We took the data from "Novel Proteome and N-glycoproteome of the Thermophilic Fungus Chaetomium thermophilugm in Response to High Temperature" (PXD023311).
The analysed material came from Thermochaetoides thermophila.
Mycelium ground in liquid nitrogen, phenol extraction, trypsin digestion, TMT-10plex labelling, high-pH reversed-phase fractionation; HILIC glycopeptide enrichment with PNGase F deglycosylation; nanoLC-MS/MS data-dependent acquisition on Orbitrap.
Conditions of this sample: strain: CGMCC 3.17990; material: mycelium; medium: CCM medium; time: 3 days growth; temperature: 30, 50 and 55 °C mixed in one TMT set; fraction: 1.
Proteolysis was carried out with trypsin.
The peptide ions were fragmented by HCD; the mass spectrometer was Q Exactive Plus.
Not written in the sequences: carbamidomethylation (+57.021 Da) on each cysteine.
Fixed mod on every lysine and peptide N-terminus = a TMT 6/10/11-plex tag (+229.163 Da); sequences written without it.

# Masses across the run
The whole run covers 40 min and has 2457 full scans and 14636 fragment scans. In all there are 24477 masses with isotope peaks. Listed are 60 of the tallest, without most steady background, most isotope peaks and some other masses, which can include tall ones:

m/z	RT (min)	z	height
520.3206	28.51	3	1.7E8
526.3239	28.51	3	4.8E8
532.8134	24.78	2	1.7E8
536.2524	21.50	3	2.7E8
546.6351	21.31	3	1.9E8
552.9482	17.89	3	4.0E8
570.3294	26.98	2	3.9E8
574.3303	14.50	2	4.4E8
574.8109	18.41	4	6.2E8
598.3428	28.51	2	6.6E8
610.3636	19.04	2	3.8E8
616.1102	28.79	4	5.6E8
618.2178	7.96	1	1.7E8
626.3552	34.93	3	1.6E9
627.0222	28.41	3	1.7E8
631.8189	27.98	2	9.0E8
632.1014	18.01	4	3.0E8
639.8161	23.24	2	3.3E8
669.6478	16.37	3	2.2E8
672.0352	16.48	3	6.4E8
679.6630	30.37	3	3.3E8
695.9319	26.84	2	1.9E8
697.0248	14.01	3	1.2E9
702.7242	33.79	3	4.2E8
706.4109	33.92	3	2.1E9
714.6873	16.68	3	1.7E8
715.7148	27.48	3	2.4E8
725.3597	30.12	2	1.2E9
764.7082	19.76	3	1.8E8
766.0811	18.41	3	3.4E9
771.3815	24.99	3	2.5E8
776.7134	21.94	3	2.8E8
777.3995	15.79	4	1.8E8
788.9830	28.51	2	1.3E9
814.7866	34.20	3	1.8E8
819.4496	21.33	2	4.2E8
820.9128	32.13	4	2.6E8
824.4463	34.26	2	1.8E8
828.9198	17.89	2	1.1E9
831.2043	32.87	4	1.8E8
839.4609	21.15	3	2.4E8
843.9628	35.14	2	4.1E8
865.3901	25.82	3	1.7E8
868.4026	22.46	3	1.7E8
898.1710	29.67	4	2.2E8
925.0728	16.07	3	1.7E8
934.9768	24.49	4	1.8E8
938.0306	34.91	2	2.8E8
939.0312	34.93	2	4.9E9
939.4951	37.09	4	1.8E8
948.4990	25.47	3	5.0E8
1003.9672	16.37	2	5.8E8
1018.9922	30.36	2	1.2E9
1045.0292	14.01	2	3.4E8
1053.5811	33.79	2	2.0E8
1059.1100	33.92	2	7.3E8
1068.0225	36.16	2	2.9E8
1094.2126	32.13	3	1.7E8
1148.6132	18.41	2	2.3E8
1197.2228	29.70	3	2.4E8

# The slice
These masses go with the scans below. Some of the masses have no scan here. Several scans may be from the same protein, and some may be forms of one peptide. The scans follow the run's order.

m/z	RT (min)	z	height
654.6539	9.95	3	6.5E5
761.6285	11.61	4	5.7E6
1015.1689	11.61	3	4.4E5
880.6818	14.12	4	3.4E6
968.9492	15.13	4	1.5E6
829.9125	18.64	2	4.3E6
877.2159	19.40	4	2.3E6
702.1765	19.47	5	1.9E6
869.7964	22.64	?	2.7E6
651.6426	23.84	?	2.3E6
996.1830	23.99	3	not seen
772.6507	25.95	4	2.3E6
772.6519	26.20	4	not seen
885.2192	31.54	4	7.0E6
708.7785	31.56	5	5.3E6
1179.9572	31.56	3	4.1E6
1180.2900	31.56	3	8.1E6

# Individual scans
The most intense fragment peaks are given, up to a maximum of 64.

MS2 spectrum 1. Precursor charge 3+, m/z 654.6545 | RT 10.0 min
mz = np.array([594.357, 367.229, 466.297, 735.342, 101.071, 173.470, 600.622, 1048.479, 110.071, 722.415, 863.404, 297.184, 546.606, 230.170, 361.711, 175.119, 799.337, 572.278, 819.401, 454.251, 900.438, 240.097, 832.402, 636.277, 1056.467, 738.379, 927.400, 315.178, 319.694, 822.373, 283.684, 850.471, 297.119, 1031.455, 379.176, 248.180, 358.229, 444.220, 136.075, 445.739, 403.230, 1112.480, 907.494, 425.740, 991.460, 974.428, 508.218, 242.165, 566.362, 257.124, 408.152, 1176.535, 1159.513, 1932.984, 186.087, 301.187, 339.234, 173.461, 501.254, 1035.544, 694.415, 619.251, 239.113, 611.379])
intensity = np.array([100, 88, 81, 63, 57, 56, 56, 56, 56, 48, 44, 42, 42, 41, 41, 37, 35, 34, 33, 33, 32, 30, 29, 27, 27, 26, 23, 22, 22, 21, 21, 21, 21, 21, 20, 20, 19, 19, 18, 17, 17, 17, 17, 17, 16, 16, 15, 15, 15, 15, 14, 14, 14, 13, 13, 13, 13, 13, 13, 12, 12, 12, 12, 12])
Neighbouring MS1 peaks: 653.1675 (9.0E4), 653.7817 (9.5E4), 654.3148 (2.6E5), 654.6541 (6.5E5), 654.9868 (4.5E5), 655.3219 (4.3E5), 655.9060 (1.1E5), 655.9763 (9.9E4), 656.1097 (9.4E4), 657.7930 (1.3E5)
Putative peptide: HVQQQGQQYQEGM(+15.99)R
Estimated confidence: 99%
Other possibilities: n/a
From: Amine oxidase (CTHT_0016800, G0S2D0, Chaetomium thermophilum)
Peak labels: 101.071 immonium Q; 110.071 immonium H; 136.075 immonium Y; 175.119 y1; 186.087 internal QG; 230.170 intact tag; 257.124 internal QQ; 315.178 y3-CH4SO; 339.234 a1; 361.711 b4++; 367.229 b1; 379.176 y3; 425.740 b5++; 444.220 y4-CH4SO; 445.739 b6-NH3++; 454.251 b6++; 466.297 b2; 508.218 y4; 566.362 a3; 572.278 y5-CH4SO; 594.357 b3; 619.251 y5-NH3; 636.277 y5; 694.415 a4; 722.415 b4; 735.342 y6-CH4SO; 799.337 y6; 850.471 b5; 863.404 y7-CH4SO; 907.494 b6; 927.400 y7; 991.460 y8-CH4SO; 1035.544 b7; 1048.479 y9-CH4SO; 1112.480 y9; 1176.535 y10-CH4SO

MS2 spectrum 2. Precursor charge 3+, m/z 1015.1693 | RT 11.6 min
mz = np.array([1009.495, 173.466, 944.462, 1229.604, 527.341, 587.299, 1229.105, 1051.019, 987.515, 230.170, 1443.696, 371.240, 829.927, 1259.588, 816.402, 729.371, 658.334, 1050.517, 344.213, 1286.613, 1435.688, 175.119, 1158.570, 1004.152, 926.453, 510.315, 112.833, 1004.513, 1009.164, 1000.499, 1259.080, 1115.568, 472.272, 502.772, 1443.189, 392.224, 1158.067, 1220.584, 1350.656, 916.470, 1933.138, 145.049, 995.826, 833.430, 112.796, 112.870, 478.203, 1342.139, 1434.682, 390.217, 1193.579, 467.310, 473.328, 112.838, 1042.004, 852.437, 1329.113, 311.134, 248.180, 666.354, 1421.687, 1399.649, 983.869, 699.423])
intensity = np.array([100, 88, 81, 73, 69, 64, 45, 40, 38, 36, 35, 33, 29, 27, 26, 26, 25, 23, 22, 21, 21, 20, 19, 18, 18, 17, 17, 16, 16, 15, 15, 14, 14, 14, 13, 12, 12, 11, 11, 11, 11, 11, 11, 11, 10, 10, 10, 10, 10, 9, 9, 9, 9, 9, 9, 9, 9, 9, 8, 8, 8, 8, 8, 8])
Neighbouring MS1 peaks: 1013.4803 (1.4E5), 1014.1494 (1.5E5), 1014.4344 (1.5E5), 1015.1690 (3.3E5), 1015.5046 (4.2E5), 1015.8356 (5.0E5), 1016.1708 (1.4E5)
Putative peptide: NQDAASQPSQEAQQAQQPQHDRPVR
Estimated confidence: 99%
Other possibilities: n/a
From: Association with the SNF1 complex (ASC) domain-containing protein (CTHT_0067750, G0SGV9, Chaetomium thermophilum)
Peak labels: 175.119 y1; 230.170 intact tag; 344.213 b1; 371.240 y3; 390.217 y6++; 472.272 b2; 478.203 internal PQHD; 502.772 y8++; 510.315 y4-NH3; 527.341 y4; 587.299 b3; 658.334 b4; 666.354 y11++; 729.371 b5; 816.402 b6; 829.927 y14++; 916.470 a7; 926.453 b7-H2O; 944.462 b7; 987.515 y8-NH3; 1009.164 precursor-H2O+++; 1009.495 precursor-NH3+++; 1042.004 y18-NH3++; 1050.517 y18++; 1051.019 y18++ 13C; 1115.568 y9-NH3; 1158.067 y20++; 1158.570 y20++ 13C; 1193.579 y21++; 1220.584 y22-NH3++; 1229.105 y22++; 1229.604 y22++ 13C; 1259.080 b21++; 1259.588 b21++ 13C; 1286.613 y23++; 1342.139 y24-NH3++; 1350.656 y24++

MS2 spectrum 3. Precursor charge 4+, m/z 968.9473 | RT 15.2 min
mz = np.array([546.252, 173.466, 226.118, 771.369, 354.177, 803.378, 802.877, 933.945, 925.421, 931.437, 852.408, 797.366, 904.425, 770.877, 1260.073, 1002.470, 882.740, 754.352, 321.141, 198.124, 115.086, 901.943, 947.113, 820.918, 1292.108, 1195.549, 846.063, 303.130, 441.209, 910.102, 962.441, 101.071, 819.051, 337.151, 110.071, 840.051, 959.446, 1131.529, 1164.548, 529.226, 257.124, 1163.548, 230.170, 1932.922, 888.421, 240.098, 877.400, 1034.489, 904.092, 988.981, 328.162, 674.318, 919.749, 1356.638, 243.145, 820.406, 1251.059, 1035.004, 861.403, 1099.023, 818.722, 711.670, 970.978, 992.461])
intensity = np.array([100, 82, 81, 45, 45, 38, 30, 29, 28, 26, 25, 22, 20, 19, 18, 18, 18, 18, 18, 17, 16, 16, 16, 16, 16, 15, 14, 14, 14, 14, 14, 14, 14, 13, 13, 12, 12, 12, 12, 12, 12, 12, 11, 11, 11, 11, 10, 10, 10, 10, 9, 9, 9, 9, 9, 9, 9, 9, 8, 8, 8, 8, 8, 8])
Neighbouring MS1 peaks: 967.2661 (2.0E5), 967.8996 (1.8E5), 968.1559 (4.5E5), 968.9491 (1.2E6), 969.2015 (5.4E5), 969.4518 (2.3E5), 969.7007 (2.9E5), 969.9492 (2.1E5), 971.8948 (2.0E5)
Putative peptide: HKM(+15.99)ECEEADVYHQEEQQQQAQPQPQQSS as its M+1 isotope
Estimated confidence: 60%
Other possibilities: HKM(+15.99)ECEEADVYHQEEQ(+0.98)QQQAQPQPQQSS, 15%; something else, 25%
From: MYND-type domain-containing protein (CTHT_0018760, G0S2W8, Chaetomium thermophilum), if the peptide is right
Peak labels under the best match: 101.071 immonium Q; 110.071 immonium H; 230.170 intact tag; 303.130 y3-H2O; 321.141 y3; 328.162 internal QQA; 354.177 internal QPQ; 441.209 internal PQQS; 529.226 y5-NH3; 546.252 y5; 674.318 y6; 754.352 b14+++; 771.369 y7; 797.366 b15+++; 802.877 b9++; 803.378 b9++ 13C; 840.051 b16+++; 852.408 b10++; 882.740 b17+++; 925.421 b18+++; 933.945 b11++; 1002.470 b12++; 1034.489 b21+++; 1195.549 b15++; 1251.059 b16-NH3++

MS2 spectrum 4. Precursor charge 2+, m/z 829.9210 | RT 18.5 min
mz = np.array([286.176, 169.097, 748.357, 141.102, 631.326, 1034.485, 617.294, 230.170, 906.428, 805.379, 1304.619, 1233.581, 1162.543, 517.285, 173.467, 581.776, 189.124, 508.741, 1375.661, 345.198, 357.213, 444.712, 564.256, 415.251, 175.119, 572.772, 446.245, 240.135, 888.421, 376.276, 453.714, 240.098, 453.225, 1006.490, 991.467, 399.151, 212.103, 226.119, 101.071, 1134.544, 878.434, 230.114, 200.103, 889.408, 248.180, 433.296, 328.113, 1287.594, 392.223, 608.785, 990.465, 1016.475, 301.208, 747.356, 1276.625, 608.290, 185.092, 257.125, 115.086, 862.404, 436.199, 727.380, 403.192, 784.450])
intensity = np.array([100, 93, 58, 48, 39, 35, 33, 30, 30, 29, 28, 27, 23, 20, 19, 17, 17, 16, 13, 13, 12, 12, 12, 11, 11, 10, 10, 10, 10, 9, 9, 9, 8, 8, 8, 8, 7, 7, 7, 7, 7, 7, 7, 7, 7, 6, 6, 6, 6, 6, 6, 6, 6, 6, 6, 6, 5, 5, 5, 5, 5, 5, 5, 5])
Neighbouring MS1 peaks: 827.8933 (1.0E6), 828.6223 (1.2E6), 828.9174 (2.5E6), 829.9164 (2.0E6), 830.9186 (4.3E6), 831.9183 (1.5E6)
Putative peptide: DTANNGTQQAAAPAV as its M+1 isotope
Estimated confidence: 85%
Other possibilities: DTANN(+0.98)GTQQAAAPAV, 10%
The 1 Da shift has two readings: isotope or deamidation.
From: Uncharacterized protein (CTHT_0013550, G0S1G8, Chaetomium thermophilum)
Peak labels under the best match: 101.071 immonium Q; 189.124 y2; 230.170 intact tag; 240.135 internal AAP; 286.176 y3; 345.198 b1; 357.213 y4; 446.245 b2; 517.285 b3; 631.326 b4

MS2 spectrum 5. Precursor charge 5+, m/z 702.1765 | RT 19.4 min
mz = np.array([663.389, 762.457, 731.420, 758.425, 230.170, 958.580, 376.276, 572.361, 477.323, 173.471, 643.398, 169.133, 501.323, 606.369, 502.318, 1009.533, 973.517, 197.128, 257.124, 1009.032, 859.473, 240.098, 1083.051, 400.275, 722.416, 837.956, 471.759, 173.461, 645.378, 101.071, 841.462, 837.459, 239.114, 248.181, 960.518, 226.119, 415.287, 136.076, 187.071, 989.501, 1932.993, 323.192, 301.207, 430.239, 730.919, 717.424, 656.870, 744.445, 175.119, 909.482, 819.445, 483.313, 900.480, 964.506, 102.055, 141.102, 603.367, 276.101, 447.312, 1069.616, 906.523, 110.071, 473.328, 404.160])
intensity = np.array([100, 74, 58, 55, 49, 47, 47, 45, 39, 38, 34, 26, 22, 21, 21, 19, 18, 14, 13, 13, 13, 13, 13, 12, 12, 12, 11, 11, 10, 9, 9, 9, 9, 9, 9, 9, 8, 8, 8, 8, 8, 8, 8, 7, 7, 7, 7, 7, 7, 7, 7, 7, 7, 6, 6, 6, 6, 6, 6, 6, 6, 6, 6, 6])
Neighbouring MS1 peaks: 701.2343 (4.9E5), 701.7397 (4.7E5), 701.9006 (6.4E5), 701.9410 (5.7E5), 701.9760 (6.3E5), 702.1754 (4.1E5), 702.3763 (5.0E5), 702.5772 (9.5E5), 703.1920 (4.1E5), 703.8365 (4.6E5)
Putative peptide: AVTAADTTSGKPN(+0.98)GSQAM(+15.99)QQQPVVGETK as its M+1 isotope
Estimated confidence: 85%
Other possibilities: something else, 15%
From: Uncharacterized protein (CTHT_0011430, G0S0W0, Chaetomium thermophilum)
Peak labels: 101.071 immonium Q; 102.055 immonium E; 169.133 internal PV-CO; 187.071 internal AD; 197.128 internal PV; 226.119 internal QP; 230.170 intact tag; 257.124 internal QQ; 276.101 internal M(+15.99)Q; 301.207 b1; 323.192 y4-H2O++; 376.276 y1; 400.275 b2; 404.160 internal M(+15.99)QQ; 415.287 internal GK; 473.328 a3; 477.323 y2; 483.313 b3-H2O; 501.323 b3; 502.318 internal SGK; 572.361 b4; 603.367 internal TSGK; 606.369 y3; 643.398 b5; 645.378 y4-H2O; 663.389 y4; 722.416 b11-H2O++; 731.420 b11++; 744.445 y5-H2O; 758.425 b6; 762.457 y5; 837.459 b13++; 837.956 b13++ 13C; 841.462 b7-H2O; 859.473 b7; 900.480 b15-H2O++; 909.482 b15++; 958.580 y7; 960.518 b8; 964.506 b16-H2O++; 973.517 b16++; 1009.032 b17++; 1009.533 b17++ 13C; 1069.616 y8-NH3

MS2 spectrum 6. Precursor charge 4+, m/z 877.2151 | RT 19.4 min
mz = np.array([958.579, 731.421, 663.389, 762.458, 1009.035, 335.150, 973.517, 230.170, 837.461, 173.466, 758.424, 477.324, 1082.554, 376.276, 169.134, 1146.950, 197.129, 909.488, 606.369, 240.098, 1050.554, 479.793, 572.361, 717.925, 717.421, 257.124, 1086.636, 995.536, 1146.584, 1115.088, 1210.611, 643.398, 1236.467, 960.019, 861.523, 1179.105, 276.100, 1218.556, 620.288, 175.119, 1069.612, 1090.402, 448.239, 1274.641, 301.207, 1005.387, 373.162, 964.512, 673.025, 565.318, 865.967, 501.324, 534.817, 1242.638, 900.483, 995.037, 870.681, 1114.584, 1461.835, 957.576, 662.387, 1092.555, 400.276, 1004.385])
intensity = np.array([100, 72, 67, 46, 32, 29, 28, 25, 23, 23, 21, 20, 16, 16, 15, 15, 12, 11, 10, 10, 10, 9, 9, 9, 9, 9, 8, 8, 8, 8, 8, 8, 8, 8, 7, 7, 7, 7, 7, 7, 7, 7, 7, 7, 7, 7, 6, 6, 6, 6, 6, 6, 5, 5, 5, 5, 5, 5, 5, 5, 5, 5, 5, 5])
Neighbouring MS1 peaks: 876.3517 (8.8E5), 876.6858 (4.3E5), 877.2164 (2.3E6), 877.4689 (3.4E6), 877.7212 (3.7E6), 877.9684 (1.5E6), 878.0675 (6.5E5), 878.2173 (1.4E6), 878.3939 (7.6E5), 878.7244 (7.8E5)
Putative peptide: AVTAADTTSGKPN(+0.98)GSQAM(+15.99)QQQPVVGETK
Estimated confidence: 95%
Other possibilities: n/a
From: Uncharacterized protein (CTHT_0011430, G0S0W0, Chaetomium thermophilum)
Peak labels: 169.134 internal PV-CO; 197.129 internal PV; 230.170 intact tag; 257.124 internal QQ; 276.100 internal M(+15.99)Q; 301.207 b1; 376.276 y1; 400.276 b2; 477.324 y2; 479.793 y7++; 501.324 b3; 534.817 y8-H2O++; 572.361 b4; 606.369 y3; 643.398 b5; 663.389 y4; 731.421 b11++; 758.424 b6; 762.458 y5; 837.461 b13++; 861.523 y6; 865.967 b14++; 900.483 b15-H2O++; 909.488 b15++; 958.579 y7; 964.512 b16-H2O++; 973.517 b16++; 1009.035 b17++; 1069.612 y8-NH3; 1082.554 b18++; 1086.636 y8; 1146.584 b19++; 1210.611 b20++; 1274.641 b21++; 1461.835 b11

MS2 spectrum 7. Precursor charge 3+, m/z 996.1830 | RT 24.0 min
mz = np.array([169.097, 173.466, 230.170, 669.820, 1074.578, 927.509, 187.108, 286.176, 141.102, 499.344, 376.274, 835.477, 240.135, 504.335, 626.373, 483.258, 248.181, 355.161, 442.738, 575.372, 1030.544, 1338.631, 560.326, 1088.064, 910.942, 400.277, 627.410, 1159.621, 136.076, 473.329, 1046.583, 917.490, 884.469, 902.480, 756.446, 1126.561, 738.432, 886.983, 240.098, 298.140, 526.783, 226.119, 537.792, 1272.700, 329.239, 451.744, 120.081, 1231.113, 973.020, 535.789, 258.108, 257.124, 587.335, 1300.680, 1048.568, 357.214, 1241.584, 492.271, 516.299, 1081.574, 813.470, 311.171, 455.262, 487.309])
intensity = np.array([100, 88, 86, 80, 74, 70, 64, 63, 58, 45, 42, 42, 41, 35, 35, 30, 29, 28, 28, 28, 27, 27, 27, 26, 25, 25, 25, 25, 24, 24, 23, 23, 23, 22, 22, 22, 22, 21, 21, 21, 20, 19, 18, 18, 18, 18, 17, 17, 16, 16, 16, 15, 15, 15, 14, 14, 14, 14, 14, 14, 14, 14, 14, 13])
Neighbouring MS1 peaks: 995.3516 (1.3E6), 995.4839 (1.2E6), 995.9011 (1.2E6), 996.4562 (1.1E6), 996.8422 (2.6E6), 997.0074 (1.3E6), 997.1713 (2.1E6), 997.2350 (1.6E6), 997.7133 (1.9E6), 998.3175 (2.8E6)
Putative peptide: VAVQEGNFPEKDTANNGTQQAAAPA
Estimated confidence: 99%
Other possibilities: n/a
From: Uncharacterized protein (CTHT_0013550, G0S1G8, Chaetomium thermophilum)
Peak labels: 120.081 immonium F; 169.097 y2-H2O; 187.108 y2; 230.170 intact tag; 240.135 y3-H2O; 311.171 y4-H2O; 329.239 b1; 400.277 b2; 499.344 b3; 738.432 b5-H2O; 756.446 b5; 813.470 b6; 886.983 b12++; 927.509 b7; 973.020 b14++; 1046.583 a8; 1074.578 b8; 1300.680 b10

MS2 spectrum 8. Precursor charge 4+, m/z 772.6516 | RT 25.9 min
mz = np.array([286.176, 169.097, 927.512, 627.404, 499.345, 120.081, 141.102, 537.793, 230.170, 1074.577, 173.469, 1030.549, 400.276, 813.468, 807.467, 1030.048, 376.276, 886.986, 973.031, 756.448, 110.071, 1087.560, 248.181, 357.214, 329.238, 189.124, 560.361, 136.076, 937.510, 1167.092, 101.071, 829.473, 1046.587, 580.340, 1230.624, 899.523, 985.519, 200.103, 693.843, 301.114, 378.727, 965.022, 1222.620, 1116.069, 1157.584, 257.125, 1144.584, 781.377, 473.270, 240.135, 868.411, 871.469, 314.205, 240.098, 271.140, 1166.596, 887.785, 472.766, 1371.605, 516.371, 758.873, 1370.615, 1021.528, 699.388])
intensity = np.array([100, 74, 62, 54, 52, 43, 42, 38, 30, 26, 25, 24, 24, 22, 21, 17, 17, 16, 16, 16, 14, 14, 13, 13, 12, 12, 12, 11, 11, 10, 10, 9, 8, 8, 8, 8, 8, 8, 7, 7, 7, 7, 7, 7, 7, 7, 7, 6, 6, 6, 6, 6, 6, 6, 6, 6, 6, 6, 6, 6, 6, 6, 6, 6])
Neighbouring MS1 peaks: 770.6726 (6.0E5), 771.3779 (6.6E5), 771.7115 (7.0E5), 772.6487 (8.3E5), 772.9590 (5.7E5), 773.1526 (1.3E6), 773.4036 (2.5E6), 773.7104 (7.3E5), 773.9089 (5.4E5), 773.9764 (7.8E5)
Putative peptide: VAVQEGNFPEKDTAN(+0.98)NGTQQAAAPAV as its M+1 isotope
Estimated confidence: 65%
Other possibilities: VAVQEGNFPEKDTANN(+0.98)GTQQ(+0.98)AAAPAV, 15%; something else, 20%
From: Uncharacterized protein (CTHT_0013550, G0S1G8, Chaetomium thermophilum)
Peak labels under the best match: 101.071 immonium Q; 120.081 immonium F; 141.102 internal AP-CO; 169.097 internal AP; 189.124 y2; 200.103 internal QA; 230.170 intact tag; 240.135 internal AAP; 257.125 internal QQ; 271.140 internal QAA; 286.176 y3; 301.114 internal EGN; 329.238 b1; 357.214 y4; 400.276 b2; 499.345 b3; 627.404 b4; 699.388 internal PEKD; 756.448 b5; 813.468 b6; 829.473 b11++; 871.469 internal PEKDTA; 886.986 b12++; 927.512 b7; 937.510 b13++; 973.031 b14++; 1021.528 b15-H2O++; 1030.549 b15++; 1046.587 a8; 1074.577 b8; 1087.560 b16++; 1116.069 b17++; 1157.584 b18-H2O++; 1166.596 b18++; 1167.092 b18++ 13C; 1230.624 b19++

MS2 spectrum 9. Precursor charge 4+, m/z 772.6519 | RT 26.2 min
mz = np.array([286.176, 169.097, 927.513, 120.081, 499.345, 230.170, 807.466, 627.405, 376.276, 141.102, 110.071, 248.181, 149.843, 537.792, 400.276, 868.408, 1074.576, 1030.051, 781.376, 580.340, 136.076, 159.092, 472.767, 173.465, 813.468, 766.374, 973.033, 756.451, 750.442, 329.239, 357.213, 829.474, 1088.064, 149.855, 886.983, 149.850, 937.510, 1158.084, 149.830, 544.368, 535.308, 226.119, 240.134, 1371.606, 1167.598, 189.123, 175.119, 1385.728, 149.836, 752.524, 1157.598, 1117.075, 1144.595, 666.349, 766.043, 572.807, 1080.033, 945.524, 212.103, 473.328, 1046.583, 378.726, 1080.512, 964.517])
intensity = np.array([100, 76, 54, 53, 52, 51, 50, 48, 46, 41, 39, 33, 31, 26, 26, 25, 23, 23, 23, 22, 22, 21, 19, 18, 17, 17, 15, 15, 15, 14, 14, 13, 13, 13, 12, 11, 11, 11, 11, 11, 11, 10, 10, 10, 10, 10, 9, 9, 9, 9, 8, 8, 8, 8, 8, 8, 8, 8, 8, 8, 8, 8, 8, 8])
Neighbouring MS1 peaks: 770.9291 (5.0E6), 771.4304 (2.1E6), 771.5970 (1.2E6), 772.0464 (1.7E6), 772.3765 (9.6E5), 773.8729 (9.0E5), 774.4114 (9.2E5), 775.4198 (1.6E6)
Putative peptide: VAVQEGNFPEKDTANN(+0.98)GTQQAAAPAV as its M+1 isotope
Estimated confidence: 80%
Other possibilities: something else, 20%
From: Uncharacterized protein (CTHT_0013550, G0S1G8, Chaetomium thermophilum), if the peptide is right
Peak labels: 120.081 immonium F; 189.123 y2; 230.170 intact tag; 240.134 internal AAP; 286.176 y3; 329.239 b1; 357.213 y4; 400.276 b2; 499.345 b3; 627.405 b4; 756.451 b5; 813.468 b6; 829.474 b11++; 886.983 b12++; 927.513 b7; 937.510 b13++; 964.517 b14-NH3++; 973.033 b14++; 1030.051 b15++; 1046.583 a8; 1074.576 b8; 1157.598 b18-H2O++; 1158.084 b18-NH3++

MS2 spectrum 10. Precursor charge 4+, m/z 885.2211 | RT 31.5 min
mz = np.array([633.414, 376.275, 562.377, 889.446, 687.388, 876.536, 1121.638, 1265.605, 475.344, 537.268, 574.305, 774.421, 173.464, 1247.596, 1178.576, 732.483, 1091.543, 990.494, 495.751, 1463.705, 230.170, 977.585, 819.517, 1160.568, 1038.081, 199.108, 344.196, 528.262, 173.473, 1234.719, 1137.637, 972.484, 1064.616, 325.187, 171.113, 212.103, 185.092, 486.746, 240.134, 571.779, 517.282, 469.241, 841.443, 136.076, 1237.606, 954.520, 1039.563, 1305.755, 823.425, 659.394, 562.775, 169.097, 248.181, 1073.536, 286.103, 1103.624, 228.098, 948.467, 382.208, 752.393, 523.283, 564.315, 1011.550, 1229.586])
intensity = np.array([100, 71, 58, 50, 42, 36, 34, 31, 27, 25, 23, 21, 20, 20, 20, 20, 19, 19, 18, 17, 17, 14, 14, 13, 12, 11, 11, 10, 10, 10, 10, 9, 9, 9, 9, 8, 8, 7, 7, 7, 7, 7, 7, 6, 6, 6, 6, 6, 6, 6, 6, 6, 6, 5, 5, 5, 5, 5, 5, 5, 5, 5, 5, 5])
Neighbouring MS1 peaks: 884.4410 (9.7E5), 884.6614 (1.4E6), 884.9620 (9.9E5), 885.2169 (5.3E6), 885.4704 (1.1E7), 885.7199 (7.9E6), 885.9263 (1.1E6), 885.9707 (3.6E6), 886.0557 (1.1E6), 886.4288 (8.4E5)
Putative peptide: EASGLSDTTSSPTPGGLGSLSTALGSTGSVASVK
Estimated confidence: 99%
Other possibilities: n/a
From: NIPSNAP domain-containing protein (CTHT_0010700, G0S0N9, Chaetomium thermophilum)
Peak labels: 171.113 internal GL; 185.092 internal SP; 199.108 internal PT; 212.103 internal PGG; 230.170 intact tag; 325.187 internal PGGL; 376.275 y1; 382.208 internal PGGLG; 469.241 internal PGGLGS; 475.344 y2; 517.282 b3; 562.377 y3; 574.305 b4; 633.414 y4; 659.394 a5; 687.388 b5; 732.483 y5; 774.421 b6; 819.517 y6; 876.536 y7; 889.446 b7; 972.484 b8-H2O; 977.585 y8; 990.494 b8; 1038.081 y21++; 1064.616 y9; 1073.536 b9-H2O; 1091.543 b9; 1103.624 y10-H2O; 1121.638 y10; 1160.568 b10-H2O; 1178.576 b10; 1234.719 y11; 1237.606 a11; 1247.596 b11-H2O; 1265.605 b11; 1305.755 y12; 1463.705 b13

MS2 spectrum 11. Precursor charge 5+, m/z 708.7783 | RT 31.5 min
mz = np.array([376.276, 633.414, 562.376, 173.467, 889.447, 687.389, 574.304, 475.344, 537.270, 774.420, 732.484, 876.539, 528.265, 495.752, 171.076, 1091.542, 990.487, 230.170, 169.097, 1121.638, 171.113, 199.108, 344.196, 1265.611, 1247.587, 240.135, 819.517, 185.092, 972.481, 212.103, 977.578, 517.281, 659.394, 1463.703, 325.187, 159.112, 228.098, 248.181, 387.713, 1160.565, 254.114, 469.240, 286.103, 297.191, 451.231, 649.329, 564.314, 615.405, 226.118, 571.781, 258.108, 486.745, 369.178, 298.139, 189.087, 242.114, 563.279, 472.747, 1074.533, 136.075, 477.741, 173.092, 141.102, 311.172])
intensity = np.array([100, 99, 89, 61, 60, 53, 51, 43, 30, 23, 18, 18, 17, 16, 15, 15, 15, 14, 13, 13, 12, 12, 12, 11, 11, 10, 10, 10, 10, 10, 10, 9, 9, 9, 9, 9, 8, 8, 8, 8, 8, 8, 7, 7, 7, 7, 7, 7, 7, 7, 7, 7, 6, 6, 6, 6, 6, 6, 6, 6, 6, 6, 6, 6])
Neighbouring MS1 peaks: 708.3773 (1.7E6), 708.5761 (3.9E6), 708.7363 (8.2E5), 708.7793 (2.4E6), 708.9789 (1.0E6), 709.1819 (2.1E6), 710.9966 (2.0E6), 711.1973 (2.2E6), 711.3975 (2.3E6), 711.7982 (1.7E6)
Putative peptide: EASGLSDTTSSPTPGGLGSLSTALGSTGSVASVK as its M+2 isotope
Estimated confidence: 99%
Other possibilities: n/a
From: NIPSNAP domain-containing protein (CTHT_0010700, G0S0N9, Chaetomium thermophilum)
Peak labels: 171.076 internal TS-H2O; 171.113 internal GL; 173.092 internal TA; 185.092 internal SP; 189.087 internal TS; 199.108 internal PT; 212.103 internal PGG; 230.170 intact tag; 325.187 internal PGGL; 376.276 y1; 469.240 internal PGGLGS; 475.344 y2; 517.281 b3; 562.376 y3; 574.304 b4; 615.405 y4-H2O; 633.414 y4; 659.394 a5; 687.389 b5; 732.484 y5; 774.420 b6; 819.517 y6; 876.539 y7; 889.447 b7; 972.481 b8-H2O; 977.578 y8; 990.487 b8; 1091.542 b9; 1121.638 y10; 1160.565 b10-H2O; 1247.587 b11-H2O; 1265.611 b11; 1463.703 b13

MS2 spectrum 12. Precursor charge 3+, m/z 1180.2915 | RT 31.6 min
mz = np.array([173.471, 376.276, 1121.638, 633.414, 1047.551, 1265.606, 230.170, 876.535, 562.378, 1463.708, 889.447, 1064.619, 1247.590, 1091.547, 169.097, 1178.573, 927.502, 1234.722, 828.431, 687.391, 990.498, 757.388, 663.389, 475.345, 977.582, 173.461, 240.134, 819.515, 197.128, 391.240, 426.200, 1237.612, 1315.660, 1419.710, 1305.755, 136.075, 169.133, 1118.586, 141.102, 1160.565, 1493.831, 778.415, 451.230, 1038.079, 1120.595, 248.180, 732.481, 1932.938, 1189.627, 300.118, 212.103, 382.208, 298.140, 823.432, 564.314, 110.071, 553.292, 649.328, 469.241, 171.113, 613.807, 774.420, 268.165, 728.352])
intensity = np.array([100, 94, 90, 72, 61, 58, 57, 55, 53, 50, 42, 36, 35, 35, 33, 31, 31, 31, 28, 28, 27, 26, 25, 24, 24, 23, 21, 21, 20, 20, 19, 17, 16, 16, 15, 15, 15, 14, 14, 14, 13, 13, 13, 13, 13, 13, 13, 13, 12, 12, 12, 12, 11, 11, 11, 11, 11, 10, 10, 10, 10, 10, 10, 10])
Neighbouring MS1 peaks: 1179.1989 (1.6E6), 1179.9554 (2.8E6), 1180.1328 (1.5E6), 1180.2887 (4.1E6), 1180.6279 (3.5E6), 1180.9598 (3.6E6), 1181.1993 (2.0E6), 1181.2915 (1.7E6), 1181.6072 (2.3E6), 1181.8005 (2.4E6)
Putative peptide: EASGLSDTTSSPTPGGLGSLSTALGSTGSVASVK as its M+1 isotope
Estimated confidence: 99%
Other possibilities: n/a
From: NIPSNAP domain-containing protein (CTHT_0010700, G0S0N9, Chaetomium thermophilum)
Peak labels: 171.113 internal GL; 212.103 internal PGG; 230.170 intact tag; 376.276 y1; 382.208 internal PGGLG; 469.241 internal PGGLGS; 475.345 y2; 562.378 y3; 633.414 y4; 687.391 b5; 732.481 y5; 774.420 b6; 819.515 y6; 876.535 y7; 889.447 b7; 977.582 y8; 990.498 b8; 1038.079 y21++; 1064.619 y9; 1091.547 b9; 1121.638 y10; 1160.565 b10-H2O; 1178.573 b10; 1234.722 y11; 1237.612 a11; 1247.590 b11-H2O; 1265.606 b11; 1305.755 y12; 1463.708 b13; 1493.831 y14

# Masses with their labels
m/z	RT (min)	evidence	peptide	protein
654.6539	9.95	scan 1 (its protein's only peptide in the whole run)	HVQQQGQQYQEGM(+15.99)R	Amine oxidase (G0S2D0) (rests on one peptide)
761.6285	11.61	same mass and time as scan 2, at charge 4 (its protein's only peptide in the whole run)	NQDAASQPSQEAQQAQQPQHDRPVR	Association with the SNF1 complex (ASC) domain-containing protein (G0SGV9) (rests on one peptide)
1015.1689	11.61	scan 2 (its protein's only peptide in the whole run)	NQDAASQPSQEAQQAQQPQHDRPVR	Association with the SNF1 complex (ASC) domain-containing protein (G0SGV9) (rests on one peptide)
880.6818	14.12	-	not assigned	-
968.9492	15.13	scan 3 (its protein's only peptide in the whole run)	HKM(+15.99)ECEEADVYHQEEQQQQAQPQPQQSS as its M+1 isotope (uncertain)	MYND-type domain-containing protein (G0S2W8), if the peptide is right (rests on one peptide)
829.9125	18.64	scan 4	DTANNGTQQAAAPAV as its M+1 isotope	Uncharacterized protein (G0S1G8)
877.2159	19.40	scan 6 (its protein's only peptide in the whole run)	AVTAADTTSGKPN(+0.98)GSQAM(+15.99)QQQPVVGETK	Uncharacterized protein (G0S0W0) (rests on one peptide)
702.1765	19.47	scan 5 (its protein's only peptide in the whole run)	AVTAADTTSGKPN(+0.98)GSQAM(+15.99)QQQPVVGETK as its M+1 isotope	Uncharacterized protein (G0S0W0) (rests on one peptide)
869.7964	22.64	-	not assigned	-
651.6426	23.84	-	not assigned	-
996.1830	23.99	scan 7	VAVQEGNFPEKDTANNGTQQAAAPA	Uncharacterized protein (G0S1G8)
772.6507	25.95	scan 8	VAVQEGNFPEKDTAN(+0.98)NGTQQAAAPAV as its M+1 isotope (modification uncertain)	Uncharacterized protein (G0S1G8)
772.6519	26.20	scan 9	VAVQEGNFPEKDTANN(+0.98)GTQQAAAPAV as its M+1 isotope (uncertain)	Uncharacterized protein (G0S1G8), if the peptide is right
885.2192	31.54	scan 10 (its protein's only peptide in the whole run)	EASGLSDTTSSPTPGGLGSLSTALGSTGSVASVK	NIPSNAP domain-containing protein (G0S0N9) (rests on one peptide)
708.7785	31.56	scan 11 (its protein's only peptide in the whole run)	EASGLSDTTSSPTPGGLGSLSTALGSTGSVASVK as its M+2 isotope	NIPSNAP domain-containing protein (G0S0N9) (rests on one peptide)
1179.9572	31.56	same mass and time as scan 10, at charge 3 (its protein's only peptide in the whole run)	EASGLSDTTSSPTPGGLGSLSTALGSTGSVASVK	NIPSNAP domain-containing protein (G0S0N9) (rests on one peptide)
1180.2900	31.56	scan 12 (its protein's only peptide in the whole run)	EASGLSDTTSSPTPGGLGSLSTALGSTGSVASVK as its M+1 isotope	NIPSNAP domain-containing protein (G0S0N9) (rests on one peptide)

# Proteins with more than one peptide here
- Scans 4, 7 and 8: 3 peptides of Uncharacterized protein (CTHT_0013550, G0S1G8, Chaetomium thermophilum). These scans cover residues 266-291 of its 291 residues. Scan 9 may belong here too.